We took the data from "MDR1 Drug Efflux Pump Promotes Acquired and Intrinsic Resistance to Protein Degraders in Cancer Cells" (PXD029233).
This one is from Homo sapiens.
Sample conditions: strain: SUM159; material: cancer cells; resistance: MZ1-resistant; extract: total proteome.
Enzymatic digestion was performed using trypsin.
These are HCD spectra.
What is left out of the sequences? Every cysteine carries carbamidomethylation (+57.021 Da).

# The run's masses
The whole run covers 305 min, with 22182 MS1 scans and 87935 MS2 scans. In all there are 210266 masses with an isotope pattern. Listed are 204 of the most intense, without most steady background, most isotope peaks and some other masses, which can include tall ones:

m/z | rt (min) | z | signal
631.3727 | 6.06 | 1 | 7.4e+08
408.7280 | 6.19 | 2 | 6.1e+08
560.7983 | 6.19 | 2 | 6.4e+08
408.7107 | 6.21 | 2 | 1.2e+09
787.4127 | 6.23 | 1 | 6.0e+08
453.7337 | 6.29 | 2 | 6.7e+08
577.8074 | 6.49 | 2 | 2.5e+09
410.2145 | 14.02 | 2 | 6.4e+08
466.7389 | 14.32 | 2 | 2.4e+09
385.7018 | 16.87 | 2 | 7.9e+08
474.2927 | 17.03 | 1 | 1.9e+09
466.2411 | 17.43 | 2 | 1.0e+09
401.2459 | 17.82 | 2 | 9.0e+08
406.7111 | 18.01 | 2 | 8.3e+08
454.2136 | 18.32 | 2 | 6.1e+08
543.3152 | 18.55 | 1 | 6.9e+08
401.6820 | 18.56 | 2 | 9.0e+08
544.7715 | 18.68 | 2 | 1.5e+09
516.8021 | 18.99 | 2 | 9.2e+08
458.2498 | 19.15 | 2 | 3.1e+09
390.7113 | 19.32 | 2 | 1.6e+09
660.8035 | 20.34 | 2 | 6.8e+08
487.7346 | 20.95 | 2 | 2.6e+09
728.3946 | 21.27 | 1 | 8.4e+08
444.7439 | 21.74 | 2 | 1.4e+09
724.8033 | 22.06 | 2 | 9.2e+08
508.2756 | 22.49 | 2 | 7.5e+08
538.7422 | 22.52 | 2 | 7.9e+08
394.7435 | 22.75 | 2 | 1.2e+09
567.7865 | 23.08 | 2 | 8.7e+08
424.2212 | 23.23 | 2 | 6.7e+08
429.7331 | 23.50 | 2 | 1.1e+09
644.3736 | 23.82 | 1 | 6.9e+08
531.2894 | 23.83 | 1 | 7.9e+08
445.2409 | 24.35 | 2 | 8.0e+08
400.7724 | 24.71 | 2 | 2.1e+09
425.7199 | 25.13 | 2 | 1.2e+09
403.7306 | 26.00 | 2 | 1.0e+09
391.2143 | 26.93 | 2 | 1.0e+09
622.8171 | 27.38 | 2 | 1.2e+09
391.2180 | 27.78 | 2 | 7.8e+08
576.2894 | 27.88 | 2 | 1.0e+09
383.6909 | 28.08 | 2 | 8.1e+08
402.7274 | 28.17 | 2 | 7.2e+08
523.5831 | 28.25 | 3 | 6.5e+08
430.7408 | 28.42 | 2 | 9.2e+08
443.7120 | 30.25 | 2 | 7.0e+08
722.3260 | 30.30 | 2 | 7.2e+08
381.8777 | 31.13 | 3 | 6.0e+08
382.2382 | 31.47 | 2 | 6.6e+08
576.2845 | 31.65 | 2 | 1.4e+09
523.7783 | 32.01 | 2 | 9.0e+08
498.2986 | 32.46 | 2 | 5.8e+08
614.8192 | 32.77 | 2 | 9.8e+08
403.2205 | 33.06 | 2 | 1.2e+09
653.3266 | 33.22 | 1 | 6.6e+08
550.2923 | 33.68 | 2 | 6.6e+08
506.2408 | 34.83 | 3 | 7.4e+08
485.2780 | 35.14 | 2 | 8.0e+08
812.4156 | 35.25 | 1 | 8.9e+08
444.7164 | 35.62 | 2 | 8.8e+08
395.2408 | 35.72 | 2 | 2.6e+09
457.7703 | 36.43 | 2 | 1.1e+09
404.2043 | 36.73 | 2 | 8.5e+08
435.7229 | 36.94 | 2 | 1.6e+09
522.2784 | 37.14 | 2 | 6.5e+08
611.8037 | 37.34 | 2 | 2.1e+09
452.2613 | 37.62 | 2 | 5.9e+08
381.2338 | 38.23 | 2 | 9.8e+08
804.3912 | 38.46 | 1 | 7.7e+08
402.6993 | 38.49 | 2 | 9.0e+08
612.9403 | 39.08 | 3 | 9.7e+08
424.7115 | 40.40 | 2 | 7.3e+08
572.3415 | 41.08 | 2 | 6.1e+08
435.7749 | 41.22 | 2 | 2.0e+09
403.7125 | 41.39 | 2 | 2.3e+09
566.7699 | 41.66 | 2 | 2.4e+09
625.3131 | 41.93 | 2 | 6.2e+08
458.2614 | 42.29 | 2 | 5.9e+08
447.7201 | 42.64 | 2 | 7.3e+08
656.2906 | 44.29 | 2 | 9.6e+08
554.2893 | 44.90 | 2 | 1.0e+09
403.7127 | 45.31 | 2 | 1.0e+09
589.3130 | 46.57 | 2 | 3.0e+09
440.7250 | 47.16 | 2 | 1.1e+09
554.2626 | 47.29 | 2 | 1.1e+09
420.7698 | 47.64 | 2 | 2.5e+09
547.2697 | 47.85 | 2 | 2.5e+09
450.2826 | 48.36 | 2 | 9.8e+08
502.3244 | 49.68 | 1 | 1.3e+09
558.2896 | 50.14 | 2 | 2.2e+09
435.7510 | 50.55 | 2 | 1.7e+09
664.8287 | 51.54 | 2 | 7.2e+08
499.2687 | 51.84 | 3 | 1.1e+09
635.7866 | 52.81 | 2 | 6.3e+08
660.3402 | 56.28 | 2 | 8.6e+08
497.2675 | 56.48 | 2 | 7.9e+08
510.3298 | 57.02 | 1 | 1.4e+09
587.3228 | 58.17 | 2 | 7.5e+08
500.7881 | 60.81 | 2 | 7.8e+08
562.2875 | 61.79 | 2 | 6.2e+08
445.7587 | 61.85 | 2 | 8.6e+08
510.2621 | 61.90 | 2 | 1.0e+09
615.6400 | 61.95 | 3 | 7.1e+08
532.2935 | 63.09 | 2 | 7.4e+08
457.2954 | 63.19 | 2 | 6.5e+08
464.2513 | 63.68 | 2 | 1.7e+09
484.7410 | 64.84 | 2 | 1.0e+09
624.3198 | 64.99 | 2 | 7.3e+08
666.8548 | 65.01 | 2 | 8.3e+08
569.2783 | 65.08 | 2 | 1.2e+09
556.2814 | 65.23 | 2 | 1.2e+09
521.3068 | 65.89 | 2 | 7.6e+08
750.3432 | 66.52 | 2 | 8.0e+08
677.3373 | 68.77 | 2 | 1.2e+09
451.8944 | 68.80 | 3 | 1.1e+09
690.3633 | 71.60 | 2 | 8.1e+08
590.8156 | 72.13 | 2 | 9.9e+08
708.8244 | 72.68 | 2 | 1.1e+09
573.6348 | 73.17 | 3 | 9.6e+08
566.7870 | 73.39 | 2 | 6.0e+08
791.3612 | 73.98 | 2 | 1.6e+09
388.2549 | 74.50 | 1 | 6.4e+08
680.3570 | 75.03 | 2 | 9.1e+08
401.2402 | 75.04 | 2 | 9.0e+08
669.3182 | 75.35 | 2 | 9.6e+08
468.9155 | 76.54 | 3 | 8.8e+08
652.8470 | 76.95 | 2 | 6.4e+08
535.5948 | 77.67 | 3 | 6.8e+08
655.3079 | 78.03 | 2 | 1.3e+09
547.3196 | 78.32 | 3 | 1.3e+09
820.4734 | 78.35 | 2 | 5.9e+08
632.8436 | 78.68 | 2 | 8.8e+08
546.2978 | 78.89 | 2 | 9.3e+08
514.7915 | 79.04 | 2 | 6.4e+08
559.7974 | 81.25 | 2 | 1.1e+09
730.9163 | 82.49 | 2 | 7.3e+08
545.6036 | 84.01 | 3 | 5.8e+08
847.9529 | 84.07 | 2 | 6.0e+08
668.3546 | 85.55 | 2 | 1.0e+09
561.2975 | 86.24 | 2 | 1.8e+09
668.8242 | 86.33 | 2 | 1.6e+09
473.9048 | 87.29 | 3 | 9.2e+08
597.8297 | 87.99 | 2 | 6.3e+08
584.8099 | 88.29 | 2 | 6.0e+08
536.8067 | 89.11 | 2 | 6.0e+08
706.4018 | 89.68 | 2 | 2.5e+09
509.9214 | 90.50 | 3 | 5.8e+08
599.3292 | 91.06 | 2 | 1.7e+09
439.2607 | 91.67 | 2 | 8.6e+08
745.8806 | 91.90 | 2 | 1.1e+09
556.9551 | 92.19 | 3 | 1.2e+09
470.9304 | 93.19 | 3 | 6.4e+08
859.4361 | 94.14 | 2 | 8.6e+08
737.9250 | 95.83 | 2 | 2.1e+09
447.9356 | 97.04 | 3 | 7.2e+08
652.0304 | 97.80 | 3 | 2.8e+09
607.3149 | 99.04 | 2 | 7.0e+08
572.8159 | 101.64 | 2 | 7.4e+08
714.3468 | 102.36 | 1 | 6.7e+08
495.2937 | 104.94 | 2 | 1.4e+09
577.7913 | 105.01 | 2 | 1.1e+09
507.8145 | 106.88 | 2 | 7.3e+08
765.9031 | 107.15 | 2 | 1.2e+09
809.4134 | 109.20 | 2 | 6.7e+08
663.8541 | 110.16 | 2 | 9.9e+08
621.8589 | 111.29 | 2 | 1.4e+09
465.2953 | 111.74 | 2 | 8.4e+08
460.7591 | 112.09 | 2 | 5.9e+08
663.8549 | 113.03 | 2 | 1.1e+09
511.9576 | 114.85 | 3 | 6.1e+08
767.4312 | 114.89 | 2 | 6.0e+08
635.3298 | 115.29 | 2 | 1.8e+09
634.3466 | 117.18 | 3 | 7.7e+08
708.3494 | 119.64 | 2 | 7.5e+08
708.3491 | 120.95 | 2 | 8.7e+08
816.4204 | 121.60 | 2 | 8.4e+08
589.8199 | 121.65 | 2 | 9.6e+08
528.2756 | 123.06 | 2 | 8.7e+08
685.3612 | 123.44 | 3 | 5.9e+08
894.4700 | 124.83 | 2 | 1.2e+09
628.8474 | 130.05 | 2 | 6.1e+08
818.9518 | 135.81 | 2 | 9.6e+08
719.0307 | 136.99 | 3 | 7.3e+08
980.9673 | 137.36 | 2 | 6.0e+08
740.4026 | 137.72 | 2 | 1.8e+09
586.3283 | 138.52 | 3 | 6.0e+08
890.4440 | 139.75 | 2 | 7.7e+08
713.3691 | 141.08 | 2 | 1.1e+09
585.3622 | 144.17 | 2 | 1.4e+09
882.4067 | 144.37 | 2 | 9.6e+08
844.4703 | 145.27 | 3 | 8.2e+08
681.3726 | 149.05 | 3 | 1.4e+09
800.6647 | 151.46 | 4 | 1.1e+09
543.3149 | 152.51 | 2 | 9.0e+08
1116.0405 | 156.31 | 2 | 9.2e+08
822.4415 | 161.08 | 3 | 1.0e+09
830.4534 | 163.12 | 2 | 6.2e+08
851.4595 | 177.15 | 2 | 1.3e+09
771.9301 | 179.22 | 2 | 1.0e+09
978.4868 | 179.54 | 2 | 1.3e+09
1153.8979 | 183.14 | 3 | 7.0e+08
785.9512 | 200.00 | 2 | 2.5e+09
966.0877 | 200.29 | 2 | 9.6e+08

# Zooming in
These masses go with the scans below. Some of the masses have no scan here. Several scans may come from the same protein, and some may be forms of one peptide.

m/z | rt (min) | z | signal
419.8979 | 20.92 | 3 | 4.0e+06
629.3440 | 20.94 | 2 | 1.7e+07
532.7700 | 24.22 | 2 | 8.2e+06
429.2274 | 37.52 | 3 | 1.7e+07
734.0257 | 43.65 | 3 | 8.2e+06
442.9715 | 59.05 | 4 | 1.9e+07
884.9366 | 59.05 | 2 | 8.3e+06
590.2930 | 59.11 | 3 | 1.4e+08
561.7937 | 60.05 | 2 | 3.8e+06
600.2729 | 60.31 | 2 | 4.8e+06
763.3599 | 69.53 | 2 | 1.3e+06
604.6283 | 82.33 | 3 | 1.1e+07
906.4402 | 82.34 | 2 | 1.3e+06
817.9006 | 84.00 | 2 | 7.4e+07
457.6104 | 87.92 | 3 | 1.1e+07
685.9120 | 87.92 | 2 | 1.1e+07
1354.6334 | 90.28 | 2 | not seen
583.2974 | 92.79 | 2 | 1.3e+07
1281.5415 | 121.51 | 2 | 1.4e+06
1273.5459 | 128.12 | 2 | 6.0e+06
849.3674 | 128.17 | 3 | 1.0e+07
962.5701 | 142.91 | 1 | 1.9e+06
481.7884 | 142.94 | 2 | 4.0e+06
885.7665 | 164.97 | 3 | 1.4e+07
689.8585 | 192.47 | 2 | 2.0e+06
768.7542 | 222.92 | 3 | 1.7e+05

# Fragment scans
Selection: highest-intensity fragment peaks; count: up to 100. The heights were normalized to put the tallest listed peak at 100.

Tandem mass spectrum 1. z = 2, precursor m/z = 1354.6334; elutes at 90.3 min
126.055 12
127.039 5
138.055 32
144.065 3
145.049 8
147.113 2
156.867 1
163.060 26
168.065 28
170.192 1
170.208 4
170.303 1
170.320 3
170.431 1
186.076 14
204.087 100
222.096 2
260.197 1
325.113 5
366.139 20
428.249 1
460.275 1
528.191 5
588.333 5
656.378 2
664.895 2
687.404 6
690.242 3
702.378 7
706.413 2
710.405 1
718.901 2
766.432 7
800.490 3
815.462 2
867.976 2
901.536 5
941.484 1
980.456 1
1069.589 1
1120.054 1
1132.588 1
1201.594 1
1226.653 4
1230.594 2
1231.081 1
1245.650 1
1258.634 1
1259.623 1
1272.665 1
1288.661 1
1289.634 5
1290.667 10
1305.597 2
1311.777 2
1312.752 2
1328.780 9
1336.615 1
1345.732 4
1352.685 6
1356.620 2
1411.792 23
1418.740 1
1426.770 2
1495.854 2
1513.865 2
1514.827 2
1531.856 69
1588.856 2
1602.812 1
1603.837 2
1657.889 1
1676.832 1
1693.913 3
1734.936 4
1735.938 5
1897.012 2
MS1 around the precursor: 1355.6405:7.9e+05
Identified fragments:
* 204.087 = ox HexNAc
* 1531.856 = Y1+
* 138.055 = ox HexNAc fragment
* 168.065 = ox HexNAc-2H2O
* 366.139 = ox HexHexNAc
* 186.076 = ox HexNAc-H2O
* 1328.780 = Y0+
* 766.432 = Y1++
* 687.404 = y6+
* 588.333 = y5+
* 901.536 = y8+
* 528.191 = ox Hex2HexNAc
* 1735.938 = Y2+ isotope
* 1734.936 = Y2+
* 144.065 = ox HexNAc fragment
* 800.490 = y7+
* 867.976 = Y2++
* 147.113 = y1+
* 664.895 = Y0++
* 428.249 = b4+
* 460.275 = y4+
* 260.197 = y2+
* 1069.589 = b10+
Suggested sequence: ISN[Glycan:HexNAc2Hex6]LTIVQAEIK picked at isotope +1
Posterior probability: 90%

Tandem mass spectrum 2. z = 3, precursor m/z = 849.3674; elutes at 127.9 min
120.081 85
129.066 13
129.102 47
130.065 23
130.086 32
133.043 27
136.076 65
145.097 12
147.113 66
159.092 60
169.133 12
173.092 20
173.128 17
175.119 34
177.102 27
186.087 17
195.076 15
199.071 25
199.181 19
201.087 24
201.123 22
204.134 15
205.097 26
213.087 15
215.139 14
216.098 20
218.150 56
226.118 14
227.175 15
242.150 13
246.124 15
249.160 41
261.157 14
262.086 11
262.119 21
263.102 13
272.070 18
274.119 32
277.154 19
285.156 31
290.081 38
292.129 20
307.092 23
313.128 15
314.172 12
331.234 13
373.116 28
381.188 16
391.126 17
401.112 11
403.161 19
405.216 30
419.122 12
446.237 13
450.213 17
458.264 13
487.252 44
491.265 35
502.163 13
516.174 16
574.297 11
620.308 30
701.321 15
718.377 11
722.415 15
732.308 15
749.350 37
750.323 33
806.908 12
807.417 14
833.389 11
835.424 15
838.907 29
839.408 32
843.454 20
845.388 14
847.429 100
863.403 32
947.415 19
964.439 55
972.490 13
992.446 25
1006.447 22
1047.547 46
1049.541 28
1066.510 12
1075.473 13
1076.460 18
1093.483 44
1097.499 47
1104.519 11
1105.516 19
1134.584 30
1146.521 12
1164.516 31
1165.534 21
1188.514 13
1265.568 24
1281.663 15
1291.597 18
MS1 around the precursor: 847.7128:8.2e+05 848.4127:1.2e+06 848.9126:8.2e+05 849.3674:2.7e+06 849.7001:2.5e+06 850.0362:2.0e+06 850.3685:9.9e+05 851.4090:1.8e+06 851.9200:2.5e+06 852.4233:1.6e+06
Identified fragments:
* 120.081 = imm F
* 147.113 = y1+
* 159.092 = imm W
* 218.150 = y2+
* 964.439 = y8+
* 129.102 = y1-H2O+
* 1093.483 = y9+
* 749.350 = y6+
* 491.265 = y4+
* 750.323 = b8+
* 274.119 = b2+
* 130.086 = y1-NH3+
* 863.403 = b9+
* 1164.516 = y10+
* 620.308 = y5+
* 373.116 = internal-CET-H2O
* 133.043 = imm C(cam)
* 992.446 = b10+
* 1265.568 = y11+
* 201.123 = y2-NH3+
* 292.129 = internal-SGF
* 947.415 = y8-NH3+
* 1076.460 = y9-NH3+
* 391.126 = internal-CET
* 186.087 = internal-GGA
* 313.128 = b3-H2O+
* 246.124 = a2+
* 732.308 = b8-H2O+
* 845.388 = b9-H2O+
* 1075.473 = y9-H2O+
* 331.234 = y3+
* 242.150 = internal-GAI
* 314.172 = internal-AIE
* 419.122 = internal-ECE
* 401.112 = internal-ECE-H2O
Suggested sequence: WSGFSGGAIECETAENTEECIAK
Posterior probability: 99%

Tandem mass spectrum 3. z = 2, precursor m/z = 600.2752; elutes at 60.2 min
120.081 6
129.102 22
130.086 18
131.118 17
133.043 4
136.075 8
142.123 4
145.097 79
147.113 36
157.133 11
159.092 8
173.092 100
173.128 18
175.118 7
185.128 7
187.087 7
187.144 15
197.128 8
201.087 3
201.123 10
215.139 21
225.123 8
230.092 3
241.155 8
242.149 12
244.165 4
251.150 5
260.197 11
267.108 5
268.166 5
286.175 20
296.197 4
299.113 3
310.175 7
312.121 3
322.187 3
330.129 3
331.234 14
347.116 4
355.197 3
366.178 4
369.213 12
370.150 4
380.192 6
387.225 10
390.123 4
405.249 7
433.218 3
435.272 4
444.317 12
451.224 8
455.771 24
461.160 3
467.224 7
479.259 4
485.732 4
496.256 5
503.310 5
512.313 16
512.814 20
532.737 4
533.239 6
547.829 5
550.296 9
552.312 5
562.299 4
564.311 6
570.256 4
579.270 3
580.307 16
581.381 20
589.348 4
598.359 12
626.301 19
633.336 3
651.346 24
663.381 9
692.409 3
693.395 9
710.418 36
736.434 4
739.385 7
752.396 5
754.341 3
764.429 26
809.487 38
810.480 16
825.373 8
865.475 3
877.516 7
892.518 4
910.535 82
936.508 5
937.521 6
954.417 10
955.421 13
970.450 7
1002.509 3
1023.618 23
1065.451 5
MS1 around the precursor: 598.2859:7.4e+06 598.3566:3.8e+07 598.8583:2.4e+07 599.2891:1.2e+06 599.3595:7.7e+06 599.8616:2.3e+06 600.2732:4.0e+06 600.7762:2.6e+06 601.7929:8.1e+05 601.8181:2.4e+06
Identified fragments:
* 626.301 = y5+
* 159.092 = imm W
* 739.385 = y6+
* 175.118 = y1+
* 970.450 = y8+
* 390.123 = b2+
* 485.732 = y8++
* 133.043 = imm C(cam)
* 230.092 = b1+
* 461.160 = b3+
Suggested sequence: [Carbamyl]-WCAIGHQER
Posterior probability: 35%

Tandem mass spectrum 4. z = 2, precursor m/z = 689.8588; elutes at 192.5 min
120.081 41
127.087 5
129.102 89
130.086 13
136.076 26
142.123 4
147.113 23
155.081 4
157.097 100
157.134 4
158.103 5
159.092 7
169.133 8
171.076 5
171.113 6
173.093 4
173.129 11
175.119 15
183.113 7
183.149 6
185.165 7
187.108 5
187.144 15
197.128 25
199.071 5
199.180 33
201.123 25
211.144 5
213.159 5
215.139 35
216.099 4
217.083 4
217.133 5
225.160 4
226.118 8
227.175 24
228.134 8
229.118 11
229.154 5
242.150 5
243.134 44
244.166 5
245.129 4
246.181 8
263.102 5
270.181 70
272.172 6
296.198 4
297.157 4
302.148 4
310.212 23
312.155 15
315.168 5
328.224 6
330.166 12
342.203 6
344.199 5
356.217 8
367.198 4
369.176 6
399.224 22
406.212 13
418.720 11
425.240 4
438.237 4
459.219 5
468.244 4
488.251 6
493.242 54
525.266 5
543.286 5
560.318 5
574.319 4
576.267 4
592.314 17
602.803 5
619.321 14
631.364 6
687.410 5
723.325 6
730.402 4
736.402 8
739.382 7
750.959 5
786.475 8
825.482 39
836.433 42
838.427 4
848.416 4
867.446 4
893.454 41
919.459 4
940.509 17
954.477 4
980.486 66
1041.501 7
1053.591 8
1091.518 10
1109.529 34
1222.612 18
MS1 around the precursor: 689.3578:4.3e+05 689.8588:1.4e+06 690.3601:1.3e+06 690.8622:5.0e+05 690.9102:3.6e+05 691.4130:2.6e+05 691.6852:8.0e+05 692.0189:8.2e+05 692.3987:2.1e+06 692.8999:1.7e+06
Identified fragments:
* 157.097 = b1+
* 129.102 = a1+
* 270.181 = b2+
* 980.486 = y9+
* 493.242 = y4+
* 243.134 = internal-LE
* 836.433 = y7+
* 120.081 = imm F
* 893.454 = y8+
* 215.139 = internal-LE-CO
* 1109.529 = y10+
* 147.113 = y1+
* 399.224 = b3+
* 1222.612 = y11+
* 592.314 = y5+
* 312.155 = internal-LES-H2O
* 406.212 = y3+
* 130.086 = y1-NH3+
* 330.166 = internal-LES
* 418.720 = y7++
* 1091.518 = y10-H2O+
* 246.181 = y2+
* 739.382 = y6+
* 127.087 = internal-GP-CO
* 229.154 = y2-NH3+
* 525.266 = b5-H2O+
* 158.103 = b1+ isotope
* 602.803 = y11-H2O++
* 344.199 = internal-PFV
* 187.108 = internal-VS
* 199.071 = internal-ES-H2O
* 217.133 = internal-PF-CO
* 245.129 = internal-PF
* 468.244 = b4-H2O+
* 302.148 = internal-GPF
* 155.081 = internal-GP
* 217.083 = internal-ES
Suggested sequence: [Carbamyl]-ILESGPFVSCVK
Posterior probability: 90%

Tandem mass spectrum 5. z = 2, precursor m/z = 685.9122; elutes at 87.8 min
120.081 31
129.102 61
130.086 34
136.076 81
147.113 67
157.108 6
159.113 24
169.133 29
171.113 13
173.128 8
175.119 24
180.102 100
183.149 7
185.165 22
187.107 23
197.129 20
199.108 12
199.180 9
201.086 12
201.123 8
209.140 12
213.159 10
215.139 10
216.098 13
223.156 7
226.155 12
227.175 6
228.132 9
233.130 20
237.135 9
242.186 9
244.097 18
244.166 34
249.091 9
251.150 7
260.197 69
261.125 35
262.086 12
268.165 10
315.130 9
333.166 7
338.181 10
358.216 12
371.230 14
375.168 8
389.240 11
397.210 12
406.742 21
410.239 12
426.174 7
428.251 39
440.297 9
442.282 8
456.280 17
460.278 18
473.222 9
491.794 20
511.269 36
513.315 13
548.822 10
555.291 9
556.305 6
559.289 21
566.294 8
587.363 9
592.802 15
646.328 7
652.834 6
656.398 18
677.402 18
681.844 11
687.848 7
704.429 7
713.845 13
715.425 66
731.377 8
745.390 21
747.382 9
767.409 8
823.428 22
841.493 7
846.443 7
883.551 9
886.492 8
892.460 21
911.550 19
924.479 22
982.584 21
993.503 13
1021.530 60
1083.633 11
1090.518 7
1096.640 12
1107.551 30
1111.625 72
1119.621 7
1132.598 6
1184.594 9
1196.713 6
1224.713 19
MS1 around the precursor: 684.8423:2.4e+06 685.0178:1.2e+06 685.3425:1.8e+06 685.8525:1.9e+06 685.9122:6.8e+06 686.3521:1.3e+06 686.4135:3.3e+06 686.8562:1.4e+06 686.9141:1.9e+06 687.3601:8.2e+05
Identified fragments:
* 1111.625 = b10+
* 260.197 = y2+
* 147.113 = y1+
* 715.425 = b6+
* 129.102 = y1-H2O+
* 130.086 = y1-NH3+
* 120.081 = imm F
* 982.584 = b9+
* 406.742 = b7++
* 491.794 = b9++
* 911.550 = b8+
* 1224.713 = b11+
* 656.398 = y6+
* 677.402 = precursor-NH3++
* 460.278 = y4+
* 456.280 = b8++
* 371.230 = y3-H2O+
* 358.216 = b6++
* 397.210 = internal-PVAE
* 389.240 = y3+
* 1083.633 = a10+
* 268.165 = internal-PVA
* 242.186 = y2-H2O+
* 883.551 = a8+
* 440.297 = b4+
* 587.363 = b5+
* 1196.713 = y11-H2O+
Suggested sequence: RALVFQPVAELK
Posterior probability: 99%

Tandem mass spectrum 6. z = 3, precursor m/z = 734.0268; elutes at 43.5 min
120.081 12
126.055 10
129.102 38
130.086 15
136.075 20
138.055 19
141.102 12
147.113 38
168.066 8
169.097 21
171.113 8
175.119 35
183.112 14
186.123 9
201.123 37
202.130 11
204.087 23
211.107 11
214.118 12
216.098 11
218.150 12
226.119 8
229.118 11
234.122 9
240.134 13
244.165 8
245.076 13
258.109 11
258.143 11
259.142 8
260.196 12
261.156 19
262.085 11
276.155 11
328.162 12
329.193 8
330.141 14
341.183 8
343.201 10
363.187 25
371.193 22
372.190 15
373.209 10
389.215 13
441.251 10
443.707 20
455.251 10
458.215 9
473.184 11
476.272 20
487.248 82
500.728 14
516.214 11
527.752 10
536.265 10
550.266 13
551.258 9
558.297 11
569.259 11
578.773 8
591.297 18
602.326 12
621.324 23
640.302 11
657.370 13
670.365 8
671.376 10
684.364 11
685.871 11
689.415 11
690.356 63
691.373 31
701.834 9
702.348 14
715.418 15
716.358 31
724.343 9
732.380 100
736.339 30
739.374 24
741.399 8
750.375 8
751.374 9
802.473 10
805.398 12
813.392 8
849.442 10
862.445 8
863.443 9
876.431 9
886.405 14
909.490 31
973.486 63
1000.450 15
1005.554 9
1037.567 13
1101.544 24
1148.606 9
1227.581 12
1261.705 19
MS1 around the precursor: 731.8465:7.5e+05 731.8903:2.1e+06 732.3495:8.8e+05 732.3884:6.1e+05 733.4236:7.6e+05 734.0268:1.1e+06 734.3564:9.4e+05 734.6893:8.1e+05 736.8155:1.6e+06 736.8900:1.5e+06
Identified fragments:
* 487.248 = y10++
* 973.486 = y10+
* 175.119 = y1+
* 909.490 = y10-CH4SO+
* 1101.544 = y12+
* 739.374 = b8+
* 443.707 = b9++
* 1000.450 = b10+
* 500.728 = b10++
* 886.405 = b9+
* 240.134 = internal-APA
* 550.266 = b11++
* 805.398 = y8+
* 1227.581 = b13+
* 640.302 = b7+
* 569.259 = b6+
* 876.431 = y9+
* 551.258 = b6-H2O+
* 670.365 = y7-CH4SO+
* 578.773 = b12++
* 741.399 = y8-CH4SO+
* 226.119 = internal-GAP
Suggested sequence: SGSHTVAVM[Oxidation]NVGAPAAGM[Oxidation]NAAVR
Posterior probability: 99%

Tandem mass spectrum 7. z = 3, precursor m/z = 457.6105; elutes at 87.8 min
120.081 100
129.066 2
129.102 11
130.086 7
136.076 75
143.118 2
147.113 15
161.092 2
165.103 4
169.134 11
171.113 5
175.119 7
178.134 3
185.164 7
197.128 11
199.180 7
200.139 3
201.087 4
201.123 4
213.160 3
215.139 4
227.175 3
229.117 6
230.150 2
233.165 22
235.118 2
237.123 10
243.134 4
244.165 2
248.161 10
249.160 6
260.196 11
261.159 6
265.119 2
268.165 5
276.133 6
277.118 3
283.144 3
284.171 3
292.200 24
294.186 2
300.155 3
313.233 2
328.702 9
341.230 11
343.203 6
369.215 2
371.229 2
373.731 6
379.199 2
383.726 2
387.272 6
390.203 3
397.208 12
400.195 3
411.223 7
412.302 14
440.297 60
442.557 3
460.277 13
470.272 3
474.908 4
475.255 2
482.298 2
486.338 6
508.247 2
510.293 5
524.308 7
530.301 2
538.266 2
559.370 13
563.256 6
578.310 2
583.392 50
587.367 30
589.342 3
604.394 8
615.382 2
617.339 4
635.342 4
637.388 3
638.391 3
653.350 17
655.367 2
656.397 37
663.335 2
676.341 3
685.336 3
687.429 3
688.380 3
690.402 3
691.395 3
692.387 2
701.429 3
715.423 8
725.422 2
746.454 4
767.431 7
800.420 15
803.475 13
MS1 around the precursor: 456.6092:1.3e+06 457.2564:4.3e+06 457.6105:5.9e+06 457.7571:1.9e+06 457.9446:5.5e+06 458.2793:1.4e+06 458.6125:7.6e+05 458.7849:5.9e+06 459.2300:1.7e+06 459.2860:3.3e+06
The same neutral mass as scan 5, in a different charge state and at about the same time. Shared peaks include that scan's b4+, b5+, b6+, y1+, y2+, y4+ and y6+.
Identified fragments:
* 120.081 = imm F
* 440.297 = b4+
* 656.397 = y6+
* 587.367 = b5+
* 147.113 = y1+
* 412.302 = a4+
* 460.277 = y4+
* 559.370 = a5+
* 397.208 = internal-PVAE
* 129.102 = y1-H2O+
* 260.196 = y2+
* 341.230 = b3+
* 328.702 = y6++
* 715.423 = b6+
* 767.431 = y7-NH3+
* 130.086 = y1-NH3+
* 268.165 = internal-PVA
* 510.293 = internal-PVAEL
* 638.391 = y6-H2O+
* 687.429 = a6+
* 300.155 = internal-VAE
* 371.229 = y3-H2O+
* 383.726 = y7-H2O++
* 294.186 = b5++
* 313.233 = a3+
Suggested sequence: RALVFQPVAELK
Posterior probability: 99%

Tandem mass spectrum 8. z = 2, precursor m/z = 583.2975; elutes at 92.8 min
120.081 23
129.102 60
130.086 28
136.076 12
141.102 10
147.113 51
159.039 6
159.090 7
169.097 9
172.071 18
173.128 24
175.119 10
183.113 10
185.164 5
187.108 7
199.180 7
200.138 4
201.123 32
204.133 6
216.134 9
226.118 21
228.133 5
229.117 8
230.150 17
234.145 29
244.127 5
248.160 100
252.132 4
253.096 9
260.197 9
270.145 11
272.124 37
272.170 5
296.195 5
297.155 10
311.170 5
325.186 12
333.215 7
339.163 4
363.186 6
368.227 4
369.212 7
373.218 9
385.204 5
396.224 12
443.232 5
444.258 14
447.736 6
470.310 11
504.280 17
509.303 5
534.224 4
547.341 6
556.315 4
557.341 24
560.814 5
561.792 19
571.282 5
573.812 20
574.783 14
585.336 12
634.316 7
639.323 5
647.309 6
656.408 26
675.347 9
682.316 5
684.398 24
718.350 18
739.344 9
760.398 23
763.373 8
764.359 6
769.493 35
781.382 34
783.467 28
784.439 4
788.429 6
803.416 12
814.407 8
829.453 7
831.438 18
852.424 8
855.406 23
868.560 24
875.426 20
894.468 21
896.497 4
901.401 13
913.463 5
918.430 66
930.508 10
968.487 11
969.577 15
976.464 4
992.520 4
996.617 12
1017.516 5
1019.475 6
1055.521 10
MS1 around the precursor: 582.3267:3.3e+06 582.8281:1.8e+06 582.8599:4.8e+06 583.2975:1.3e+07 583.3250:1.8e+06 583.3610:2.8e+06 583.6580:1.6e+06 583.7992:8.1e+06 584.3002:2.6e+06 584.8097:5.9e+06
Identified fragments:
* 248.160 = y2+
* 918.430 = b7+
* 129.102 = y1-H2O+
* 147.113 = y1+
* 272.124 = b2+
* 781.382 = y6+
* 130.086 = y1-NH3+
* 120.081 = imm F
* 894.468 = y7+
* 504.280 = y8++
* 230.150 = y2-H2O+
* 574.783 = precursor-NH3++
* 901.401 = b7-NH3+
* 763.373 = y6-H2O+
* 634.316 = y5+
* 363.186 = y3+
* 447.736 = y7++
* 159.039 = b1+
* 1019.475 = b8+
* 764.359 = y6-NH3+
* 385.204 = b3+
* 244.127 = a2+
Suggested sequence: [Carbamyl]-DLLFRDDTK
Posterior probability: 90%

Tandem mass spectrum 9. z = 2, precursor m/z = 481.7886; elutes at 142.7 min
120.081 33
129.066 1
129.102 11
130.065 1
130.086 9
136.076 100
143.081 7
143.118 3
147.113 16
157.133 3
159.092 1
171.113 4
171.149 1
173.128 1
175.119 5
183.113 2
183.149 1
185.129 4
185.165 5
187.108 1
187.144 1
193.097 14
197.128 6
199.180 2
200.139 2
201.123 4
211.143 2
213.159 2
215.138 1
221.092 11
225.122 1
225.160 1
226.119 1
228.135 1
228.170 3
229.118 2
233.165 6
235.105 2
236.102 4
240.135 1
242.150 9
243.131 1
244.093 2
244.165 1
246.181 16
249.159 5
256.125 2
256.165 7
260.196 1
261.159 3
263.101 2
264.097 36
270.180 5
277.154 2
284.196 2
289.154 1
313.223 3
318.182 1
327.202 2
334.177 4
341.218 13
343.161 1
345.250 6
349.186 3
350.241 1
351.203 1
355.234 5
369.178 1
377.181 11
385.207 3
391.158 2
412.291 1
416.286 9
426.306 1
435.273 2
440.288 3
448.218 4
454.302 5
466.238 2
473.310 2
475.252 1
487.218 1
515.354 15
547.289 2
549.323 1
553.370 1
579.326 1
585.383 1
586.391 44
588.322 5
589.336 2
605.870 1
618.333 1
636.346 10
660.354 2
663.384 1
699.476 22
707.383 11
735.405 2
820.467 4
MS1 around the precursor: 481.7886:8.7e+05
Identified fragments:
* 136.076 = imm Y
* 586.391 = y6+
* 264.097 = b2+
* 699.476 = y7+
* 147.113 = y1+
* 246.181 = y2+
* 515.354 = y5+
* 341.218 = internal-AVAV
* 129.102 = y1-H2O+
* 377.181 = b3+
* 416.286 = y4+
* 130.086 = y1-NH3+
* 242.150 = internal-AVA
* 345.250 = y3+
* 355.234 = internal-LAVA
* 249.159 = internal-YL-CO
* 270.180 = internal-VAV
* 171.113 = internal-AV
* 448.218 = b4+
* 236.102 = a2+
* 185.129 = internal-LA
* 157.133 = internal-LA-CO
* 349.186 = a3+
* 143.118 = internal-AV-CO
* 228.170 = y2-H2O+
* 547.289 = b5+
* 284.196 = internal-LAV
* 277.154 = internal-YL
* 350.241 = y7++
Suggested sequence: [Carbamyl]-GYLAVAVVK
Posterior probability: 85%

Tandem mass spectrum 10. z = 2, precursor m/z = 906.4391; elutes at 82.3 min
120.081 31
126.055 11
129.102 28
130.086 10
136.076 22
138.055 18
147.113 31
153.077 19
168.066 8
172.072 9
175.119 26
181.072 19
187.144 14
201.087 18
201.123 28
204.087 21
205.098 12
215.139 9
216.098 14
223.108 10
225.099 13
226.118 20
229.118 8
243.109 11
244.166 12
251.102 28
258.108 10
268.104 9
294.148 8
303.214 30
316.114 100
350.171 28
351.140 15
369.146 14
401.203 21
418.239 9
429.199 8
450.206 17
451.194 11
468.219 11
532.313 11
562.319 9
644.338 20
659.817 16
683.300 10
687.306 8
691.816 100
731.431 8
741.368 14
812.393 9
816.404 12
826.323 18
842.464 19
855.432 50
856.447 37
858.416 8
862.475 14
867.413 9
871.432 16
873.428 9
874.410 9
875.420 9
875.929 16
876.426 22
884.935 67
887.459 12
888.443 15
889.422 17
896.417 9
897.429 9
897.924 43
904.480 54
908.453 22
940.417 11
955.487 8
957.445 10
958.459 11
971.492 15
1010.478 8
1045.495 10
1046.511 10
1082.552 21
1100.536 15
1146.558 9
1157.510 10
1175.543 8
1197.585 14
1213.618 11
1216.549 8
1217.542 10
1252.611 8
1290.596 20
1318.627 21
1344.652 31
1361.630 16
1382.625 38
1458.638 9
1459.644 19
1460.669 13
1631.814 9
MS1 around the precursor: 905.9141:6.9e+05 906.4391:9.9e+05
Identified fragments:
* 855.432 = y7+
* 897.924 = precursor-NH3++
* 120.081 = imm F
* 1344.652 = y11+
* 147.113 = y1+
* 303.214 = y2+
* 129.102 = y1-H2O+
* 1082.552 = y9+
* 644.338 = y5+
* 181.072 = b1+
* 153.077 = a1+
* 450.206 = b4-H2O+
* 351.140 = b3-H2O+
* 1197.585 = y10+
* 816.404 = y14++
* 468.219 = b4+
* 940.417 = b8-NH3+
* 957.445 = b8+
* 130.086 = y1-NH3+
* 1631.814 = y14+
* 268.104 = b2+
* 897.429 = precursor-H2O++
* 418.239 = y3+
Suggested sequence: [Carbamyl]-HSTVFDNLPNPEDRK
Posterior probability: 85%

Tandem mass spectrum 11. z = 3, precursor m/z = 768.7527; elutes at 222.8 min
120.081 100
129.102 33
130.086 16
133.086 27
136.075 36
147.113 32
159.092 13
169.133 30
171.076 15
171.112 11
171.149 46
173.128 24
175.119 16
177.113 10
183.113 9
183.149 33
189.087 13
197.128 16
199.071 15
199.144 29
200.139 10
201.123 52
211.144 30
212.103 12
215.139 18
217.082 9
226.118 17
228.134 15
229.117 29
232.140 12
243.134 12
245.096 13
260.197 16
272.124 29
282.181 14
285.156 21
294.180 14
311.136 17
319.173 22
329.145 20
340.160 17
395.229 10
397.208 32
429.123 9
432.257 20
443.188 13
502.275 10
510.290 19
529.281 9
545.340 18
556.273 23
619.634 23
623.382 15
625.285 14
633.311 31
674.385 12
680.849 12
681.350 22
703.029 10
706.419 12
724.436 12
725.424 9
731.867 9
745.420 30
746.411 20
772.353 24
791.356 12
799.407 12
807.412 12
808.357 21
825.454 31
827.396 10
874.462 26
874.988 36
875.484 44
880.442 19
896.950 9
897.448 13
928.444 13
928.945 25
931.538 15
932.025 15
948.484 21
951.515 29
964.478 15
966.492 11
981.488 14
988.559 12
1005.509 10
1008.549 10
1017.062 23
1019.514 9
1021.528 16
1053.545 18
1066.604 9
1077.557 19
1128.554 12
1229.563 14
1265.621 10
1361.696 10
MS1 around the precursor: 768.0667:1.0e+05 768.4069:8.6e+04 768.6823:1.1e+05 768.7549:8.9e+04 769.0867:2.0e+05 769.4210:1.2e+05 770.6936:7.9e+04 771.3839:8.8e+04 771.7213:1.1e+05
Identified fragments:
* 120.081 = imm F
* 875.484 = y15++ isotope
* 874.988 = y15++
* 129.102 = y1-H2O+
* 147.113 = y1+
* 825.454 = y14++
* 272.124 = b2+
* 556.273 = b5+
* 1017.062 = y18++
* 948.484 = y8-H2O+
* 285.156 = internal-LGN
* 329.145 = b3+
* 311.136 = b3-H2O+
* 130.086 = y1-NH3+
* 260.197 = y2+
* 931.538 = y16++
* 443.188 = b4+
* 988.559 = y17++
* 966.492 = y8+
* 1008.549 = y18-NH3++
Suggested sequence: [Carbamyl]-DLGNLVLRPFGLSTENFQIK
Posterior probability: 35%

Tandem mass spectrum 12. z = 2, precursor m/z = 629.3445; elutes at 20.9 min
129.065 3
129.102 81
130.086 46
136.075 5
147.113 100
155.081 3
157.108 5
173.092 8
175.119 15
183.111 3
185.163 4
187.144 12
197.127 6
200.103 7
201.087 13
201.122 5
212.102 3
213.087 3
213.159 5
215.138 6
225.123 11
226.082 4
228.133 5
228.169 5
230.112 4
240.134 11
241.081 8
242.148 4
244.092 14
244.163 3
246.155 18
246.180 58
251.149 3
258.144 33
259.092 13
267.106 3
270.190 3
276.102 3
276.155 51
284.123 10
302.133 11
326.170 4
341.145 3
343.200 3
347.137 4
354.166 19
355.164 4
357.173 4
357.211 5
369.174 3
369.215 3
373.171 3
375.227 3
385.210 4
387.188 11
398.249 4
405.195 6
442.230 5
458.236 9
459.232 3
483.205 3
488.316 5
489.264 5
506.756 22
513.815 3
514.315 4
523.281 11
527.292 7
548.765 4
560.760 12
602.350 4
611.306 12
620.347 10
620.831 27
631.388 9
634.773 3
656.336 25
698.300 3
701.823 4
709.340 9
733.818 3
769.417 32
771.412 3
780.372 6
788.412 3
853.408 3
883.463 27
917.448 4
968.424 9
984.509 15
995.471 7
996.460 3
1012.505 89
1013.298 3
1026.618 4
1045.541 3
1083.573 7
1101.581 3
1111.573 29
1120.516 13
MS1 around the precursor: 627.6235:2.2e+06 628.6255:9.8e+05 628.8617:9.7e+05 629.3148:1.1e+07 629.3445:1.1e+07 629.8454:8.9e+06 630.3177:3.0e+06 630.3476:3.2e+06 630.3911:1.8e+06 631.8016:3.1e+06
Identified fragments:
* 147.113 = y1+
* 1012.505 = b8+
* 129.102 = y1-H2O+
* 246.180 = y2+
* 130.086 = y1-NH3+
* 769.417 = b6+
* 1111.573 = b9+
* 620.831 = precursor-NH3++
* 883.463 = b7+
* 656.336 = b5+
* 506.756 = b8++
* 984.509 = a8+
* 244.092 = internal-NE
* 259.092 = internal-EE
* 241.081 = internal-EE-H2O
* 995.471 = b8-NH3+
* 1083.573 = y9-H2O+
* 527.292 = b4+
* 228.133 = internal-IN
* 489.264 = y4+
* 442.230 = b7++
* 357.211 = y3-H2O+
* 228.169 = y2-H2O+
* 226.082 = internal-NE-H2O
* 385.210 = b6++
* 398.249 = b3+
* 242.148 = internal-LQ
* 602.350 = y5+
* 357.173 = internal-EIN
* 375.227 = y3+
* 270.190 = b2+
* 1101.581 = y9+
Suggested sequence: RLQEEINEVK
Posterior probability: 99%

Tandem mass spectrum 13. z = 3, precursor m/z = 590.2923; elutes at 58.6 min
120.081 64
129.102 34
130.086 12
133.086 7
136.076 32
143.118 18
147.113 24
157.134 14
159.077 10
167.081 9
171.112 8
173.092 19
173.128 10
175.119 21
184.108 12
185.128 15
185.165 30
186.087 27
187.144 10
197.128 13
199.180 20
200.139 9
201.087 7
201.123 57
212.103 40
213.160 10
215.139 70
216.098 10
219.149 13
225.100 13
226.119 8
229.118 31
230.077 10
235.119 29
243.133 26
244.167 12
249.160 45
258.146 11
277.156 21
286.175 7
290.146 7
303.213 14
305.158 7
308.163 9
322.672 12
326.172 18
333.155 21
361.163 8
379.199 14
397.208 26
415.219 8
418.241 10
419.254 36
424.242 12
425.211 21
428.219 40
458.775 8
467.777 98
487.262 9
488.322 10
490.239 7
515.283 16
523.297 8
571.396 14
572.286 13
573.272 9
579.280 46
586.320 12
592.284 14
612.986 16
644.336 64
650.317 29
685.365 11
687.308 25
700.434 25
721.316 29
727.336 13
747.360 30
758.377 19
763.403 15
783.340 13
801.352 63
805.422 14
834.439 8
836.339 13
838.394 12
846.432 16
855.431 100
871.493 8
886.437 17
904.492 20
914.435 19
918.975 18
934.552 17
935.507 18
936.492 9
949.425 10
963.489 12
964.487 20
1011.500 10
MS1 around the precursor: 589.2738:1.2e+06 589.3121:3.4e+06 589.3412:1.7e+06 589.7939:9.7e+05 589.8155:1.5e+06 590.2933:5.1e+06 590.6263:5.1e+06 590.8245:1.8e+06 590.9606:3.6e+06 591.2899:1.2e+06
Compared with scan 10, the neutral mass is about 43.01 Da lighter. Shared peaks include scan 10's y1+, y2+, y3+, y5+ and y7+. Shifted by that mass: scan 10's b2+ to 225.100, b4+ to 425.211, b8+ to 914.435.
Identified fragments:
* 855.431 = y7+
* 644.336 = y5+
* 120.081 = imm F
* 801.352 = b7+
* 428.219 = y7++
* 129.102 = y1-H2O+
* 687.308 = b6+
* 147.113 = y1+
* 425.211 = b4+
* 758.377 = y6+
* 914.435 = b8+
* 886.437 = a8+
* 303.213 = y2+
* 783.340 = b7-H2O+
* 572.286 = b5+
* 225.100 = b2+
* 130.086 = y1-NH3+
* 322.672 = y5++
* 418.241 = y3+
Suggested sequence: HSTVFDNLPNPEDRK
Posterior probability: 99%

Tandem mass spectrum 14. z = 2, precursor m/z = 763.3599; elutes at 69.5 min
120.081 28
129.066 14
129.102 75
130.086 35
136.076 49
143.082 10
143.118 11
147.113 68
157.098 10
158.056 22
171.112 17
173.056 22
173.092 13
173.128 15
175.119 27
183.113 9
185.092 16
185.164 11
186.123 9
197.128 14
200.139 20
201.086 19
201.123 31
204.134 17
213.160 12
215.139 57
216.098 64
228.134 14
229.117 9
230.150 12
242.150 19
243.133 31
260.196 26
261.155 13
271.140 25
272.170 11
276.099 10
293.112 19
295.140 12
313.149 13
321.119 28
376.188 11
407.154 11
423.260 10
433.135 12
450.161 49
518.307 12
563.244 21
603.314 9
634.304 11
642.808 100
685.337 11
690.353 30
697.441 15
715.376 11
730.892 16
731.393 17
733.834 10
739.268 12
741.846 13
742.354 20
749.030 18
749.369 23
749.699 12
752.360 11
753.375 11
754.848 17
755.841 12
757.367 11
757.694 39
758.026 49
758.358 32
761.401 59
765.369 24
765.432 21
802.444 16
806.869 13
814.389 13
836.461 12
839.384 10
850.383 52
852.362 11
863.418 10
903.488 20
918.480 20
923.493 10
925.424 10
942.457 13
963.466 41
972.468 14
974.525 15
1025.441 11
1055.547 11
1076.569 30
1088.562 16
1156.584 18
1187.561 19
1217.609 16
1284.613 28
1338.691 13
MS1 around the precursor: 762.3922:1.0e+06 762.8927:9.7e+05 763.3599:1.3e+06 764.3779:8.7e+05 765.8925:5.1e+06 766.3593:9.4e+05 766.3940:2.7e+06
Identified fragments:
* 129.102 = y1-H2O+
* 147.113 = y1+
* 850.383 = y7+
* 450.161 = b3+
* 136.076 = imm Y
* 963.466 = y8+
* 130.086 = y1-NH3+
* 690.353 = y6+
* 321.119 = b2+
* 158.056 = b1+
* 563.244 = b4+
* 754.848 = precursor-NH3++
* 433.135 = b3-NH3+
* 518.307 = y4+
Suggested sequence: [Carbamyl]-NYELLCGDNTRK
Posterior probability: 90%

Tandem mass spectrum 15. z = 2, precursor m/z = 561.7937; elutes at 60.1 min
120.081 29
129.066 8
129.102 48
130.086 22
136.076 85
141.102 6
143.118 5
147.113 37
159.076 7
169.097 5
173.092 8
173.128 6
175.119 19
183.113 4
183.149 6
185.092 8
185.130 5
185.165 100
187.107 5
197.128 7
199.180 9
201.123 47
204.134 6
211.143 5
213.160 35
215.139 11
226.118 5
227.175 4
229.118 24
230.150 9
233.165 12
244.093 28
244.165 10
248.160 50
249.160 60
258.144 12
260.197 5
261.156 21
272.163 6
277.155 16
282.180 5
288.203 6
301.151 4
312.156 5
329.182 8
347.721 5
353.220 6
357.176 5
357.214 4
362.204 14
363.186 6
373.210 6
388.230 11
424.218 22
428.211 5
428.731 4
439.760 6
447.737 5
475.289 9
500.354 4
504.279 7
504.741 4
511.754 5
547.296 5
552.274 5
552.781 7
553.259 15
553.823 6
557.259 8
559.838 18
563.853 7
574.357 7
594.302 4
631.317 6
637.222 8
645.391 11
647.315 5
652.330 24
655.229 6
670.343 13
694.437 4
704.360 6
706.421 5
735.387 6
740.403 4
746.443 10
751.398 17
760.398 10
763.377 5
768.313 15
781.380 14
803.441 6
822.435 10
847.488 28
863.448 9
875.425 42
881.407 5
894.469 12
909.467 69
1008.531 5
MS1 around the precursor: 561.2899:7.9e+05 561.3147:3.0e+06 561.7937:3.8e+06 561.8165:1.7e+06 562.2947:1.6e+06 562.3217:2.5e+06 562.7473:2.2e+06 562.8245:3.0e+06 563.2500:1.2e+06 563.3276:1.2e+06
Compared with scan 8, the neutral mass is about 43.01 Da lighter. The peaks in common include scan 8's y1+, y2+, y3+, y6+, y7+, y7++ and y8++. Shifted by that mass: that scan's b2+ to 229.118, b7+ to 875.425.
Identified fragments:
* 248.160 = y2+
* 129.102 = y1-H2O+
* 201.123 = a2+
* 875.425 = b7+
* 147.113 = y1+
* 120.081 = imm F
* 229.118 = b2+
* 130.086 = y1-NH3+
* 781.380 = y6+
* 894.469 = y7+
* 760.398 = b6+
* 230.150 = y2-H2O+
* 504.279 = y8++
* 363.186 = y3+
* 763.377 = y6-H2O+
* 447.737 = y7++
Suggested sequence: DLLFRDDTK
Posterior probability: 99%
Further peaks fit a co-eluting peptide: LVSAVVEYGGK [z=2] - y2+ 204.134, b2+ 213.160, y3+ 261.156, y4+ 424.218, y5+ 553.259, y6+ 652.330, y7+ 751.398, y8+ 822.435, y9+ 909.467, y10+ 1008.531

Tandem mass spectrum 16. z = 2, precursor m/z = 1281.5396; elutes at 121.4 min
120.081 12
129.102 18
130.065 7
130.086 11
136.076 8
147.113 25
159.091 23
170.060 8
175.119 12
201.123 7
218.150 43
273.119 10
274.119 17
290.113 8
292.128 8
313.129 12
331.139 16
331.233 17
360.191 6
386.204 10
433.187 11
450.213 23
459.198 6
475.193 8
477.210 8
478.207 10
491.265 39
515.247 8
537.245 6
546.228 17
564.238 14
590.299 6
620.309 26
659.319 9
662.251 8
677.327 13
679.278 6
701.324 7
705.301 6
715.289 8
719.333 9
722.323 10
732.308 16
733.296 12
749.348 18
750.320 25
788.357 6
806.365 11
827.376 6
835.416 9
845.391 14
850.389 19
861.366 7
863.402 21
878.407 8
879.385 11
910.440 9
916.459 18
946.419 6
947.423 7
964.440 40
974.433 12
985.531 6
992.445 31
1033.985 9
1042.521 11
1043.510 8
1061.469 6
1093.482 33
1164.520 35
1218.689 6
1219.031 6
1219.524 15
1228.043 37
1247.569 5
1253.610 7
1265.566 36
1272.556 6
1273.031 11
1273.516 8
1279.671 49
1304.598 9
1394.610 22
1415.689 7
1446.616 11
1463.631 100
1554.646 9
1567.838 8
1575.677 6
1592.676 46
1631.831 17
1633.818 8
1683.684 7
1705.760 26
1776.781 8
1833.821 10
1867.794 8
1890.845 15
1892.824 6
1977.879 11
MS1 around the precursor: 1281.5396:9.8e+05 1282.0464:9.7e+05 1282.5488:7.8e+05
Identified fragments: no assignments
Suggested sequence: unidentified

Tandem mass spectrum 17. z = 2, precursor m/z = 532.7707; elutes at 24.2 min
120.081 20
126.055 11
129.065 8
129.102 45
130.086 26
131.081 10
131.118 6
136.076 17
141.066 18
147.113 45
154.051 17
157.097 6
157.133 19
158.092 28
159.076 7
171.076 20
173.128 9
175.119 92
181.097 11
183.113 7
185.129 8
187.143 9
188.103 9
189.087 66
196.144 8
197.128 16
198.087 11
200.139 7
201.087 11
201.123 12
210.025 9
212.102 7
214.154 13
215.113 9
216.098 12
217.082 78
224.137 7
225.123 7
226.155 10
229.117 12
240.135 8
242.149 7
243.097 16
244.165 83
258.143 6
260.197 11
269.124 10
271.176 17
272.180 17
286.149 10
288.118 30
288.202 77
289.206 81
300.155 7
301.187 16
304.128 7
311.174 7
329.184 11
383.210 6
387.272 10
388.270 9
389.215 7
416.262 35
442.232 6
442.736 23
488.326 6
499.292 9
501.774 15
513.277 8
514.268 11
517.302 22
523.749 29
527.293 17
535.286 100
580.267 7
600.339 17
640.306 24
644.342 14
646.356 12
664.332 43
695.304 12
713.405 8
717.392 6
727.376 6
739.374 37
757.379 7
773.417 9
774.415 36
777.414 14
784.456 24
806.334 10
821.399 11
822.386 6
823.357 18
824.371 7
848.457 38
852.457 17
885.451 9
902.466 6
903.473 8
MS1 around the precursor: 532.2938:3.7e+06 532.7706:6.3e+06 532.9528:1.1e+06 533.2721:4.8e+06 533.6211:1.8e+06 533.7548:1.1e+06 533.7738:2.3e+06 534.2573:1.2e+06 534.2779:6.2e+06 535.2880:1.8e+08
Identified fragments:
* 217.082 = b2+
* 189.087 = a2+
* 147.113 = y1+
* 129.102 = y1-H2O+
* 664.332 = y5+
* 848.457 = y7+
* 288.118 = b3+
* 130.086 = y1-NH3+
* 784.456 = y7-CH4SO+
* 517.302 = y4+
* 600.339 = y5-CH4SO+
* 777.414 = y6+
* 260.197 = y2+
* 499.292 = y4-H2O+
* 389.215 = y6++
Suggested sequence: SEAIM[Oxidation]EQLK
Posterior probability: 99%

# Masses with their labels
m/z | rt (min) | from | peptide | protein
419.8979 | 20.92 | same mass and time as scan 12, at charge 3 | RLQEEINEVK | IKBIP
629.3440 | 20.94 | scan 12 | RLQEEINEVK | IKBIP
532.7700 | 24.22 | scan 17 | SEAIM[Oxidation]EQLK | IKBIP
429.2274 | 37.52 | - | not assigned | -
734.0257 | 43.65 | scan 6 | SGSHTVAVM[Oxidation]NVGAPAAGM[Oxidation]NAAVR | PFKM
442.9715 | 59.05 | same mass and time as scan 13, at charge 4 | HSTVFDNLPNPEDRK | TF of Bos taurus, a contaminant
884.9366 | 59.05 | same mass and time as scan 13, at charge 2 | HSTVFDNLPNPEDRK | TF of Bos taurus, a contaminant
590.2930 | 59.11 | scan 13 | HSTVFDNLPNPEDRK | TF of Bos taurus, a contaminant
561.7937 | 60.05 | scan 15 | DLLFRDDTK | TF of Bos taurus, a contaminant
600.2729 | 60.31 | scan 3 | [Carbamyl]-WCAIGHQER (only a guess) | TF of Bos taurus, a contaminant, if the peptide is right
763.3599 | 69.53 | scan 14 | [Carbamyl]-NYELLCGDNTRK | TF of Bos taurus, a contaminant
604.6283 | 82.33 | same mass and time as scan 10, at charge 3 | [Carbamyl]-HSTVFDNLPNPEDRK | TF of Bos taurus, a contaminant
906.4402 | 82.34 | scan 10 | [Carbamyl]-HSTVFDNLPNPEDRK | TF of Bos taurus, a contaminant
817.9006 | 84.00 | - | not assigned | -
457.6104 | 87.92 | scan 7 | RALVFQPVAELK | PFKM
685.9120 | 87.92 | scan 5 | RALVFQPVAELK | PFKM
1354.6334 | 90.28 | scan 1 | ISN[Glycan:HexNAc2Hex6]LTIVQAEIK picked at isotope +1 | IKBIP
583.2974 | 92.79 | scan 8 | [Carbamyl]-DLLFRDDTK | TF of Bos taurus, a contaminant
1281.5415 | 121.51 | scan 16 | not assigned | -
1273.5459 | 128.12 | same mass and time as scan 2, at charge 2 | WSGFSGGAIECETAENTEECIAK | TF of Bos taurus, a contaminant
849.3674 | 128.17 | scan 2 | WSGFSGGAIECETAENTEECIAK | TF of Bos taurus, a contaminant
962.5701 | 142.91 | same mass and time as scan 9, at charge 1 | [Carbamyl]-GYLAVAVVK | TF of Bos taurus, a contaminant
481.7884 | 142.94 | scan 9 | [Carbamyl]-GYLAVAVVK | TF of Bos taurus, a contaminant
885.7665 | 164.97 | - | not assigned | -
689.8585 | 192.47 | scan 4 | [Carbamyl]-ILESGPFVSCVK | TF of Bos taurus, a contaminant
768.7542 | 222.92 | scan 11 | [Carbamyl]-DLGNLVLRPFGLSTENFQIK (only a guess) | TTC1, if the peptide is right

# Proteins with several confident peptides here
- Scans 1, 12 and 17: 3 peptides of Inhibitor of nuclear factor kappa-B kinase-interacting protein (IKBIP, Q70UQ0). These scans cover residues 103-111, 121-130 and 326-337 of its 350 residues.
- Scans 2, 4, 8, 9, 10, 13, 14 and 15: 6 peptides of Serotransferrin (TF, Q29443, Bos taurus), a common contaminant. These scans cover residues 48-59, 230-256, 380-402, 448-456 and 654-662 of its 704 residues. Scan 3 may belong here too.
- Scans 5, 6 and 7: 2 peptides of ATP-dependent 6-phosphofructokinase, muscle type (PFKM, P08237). These scans cover residues 398-420 and 716-727 of its 780 residues.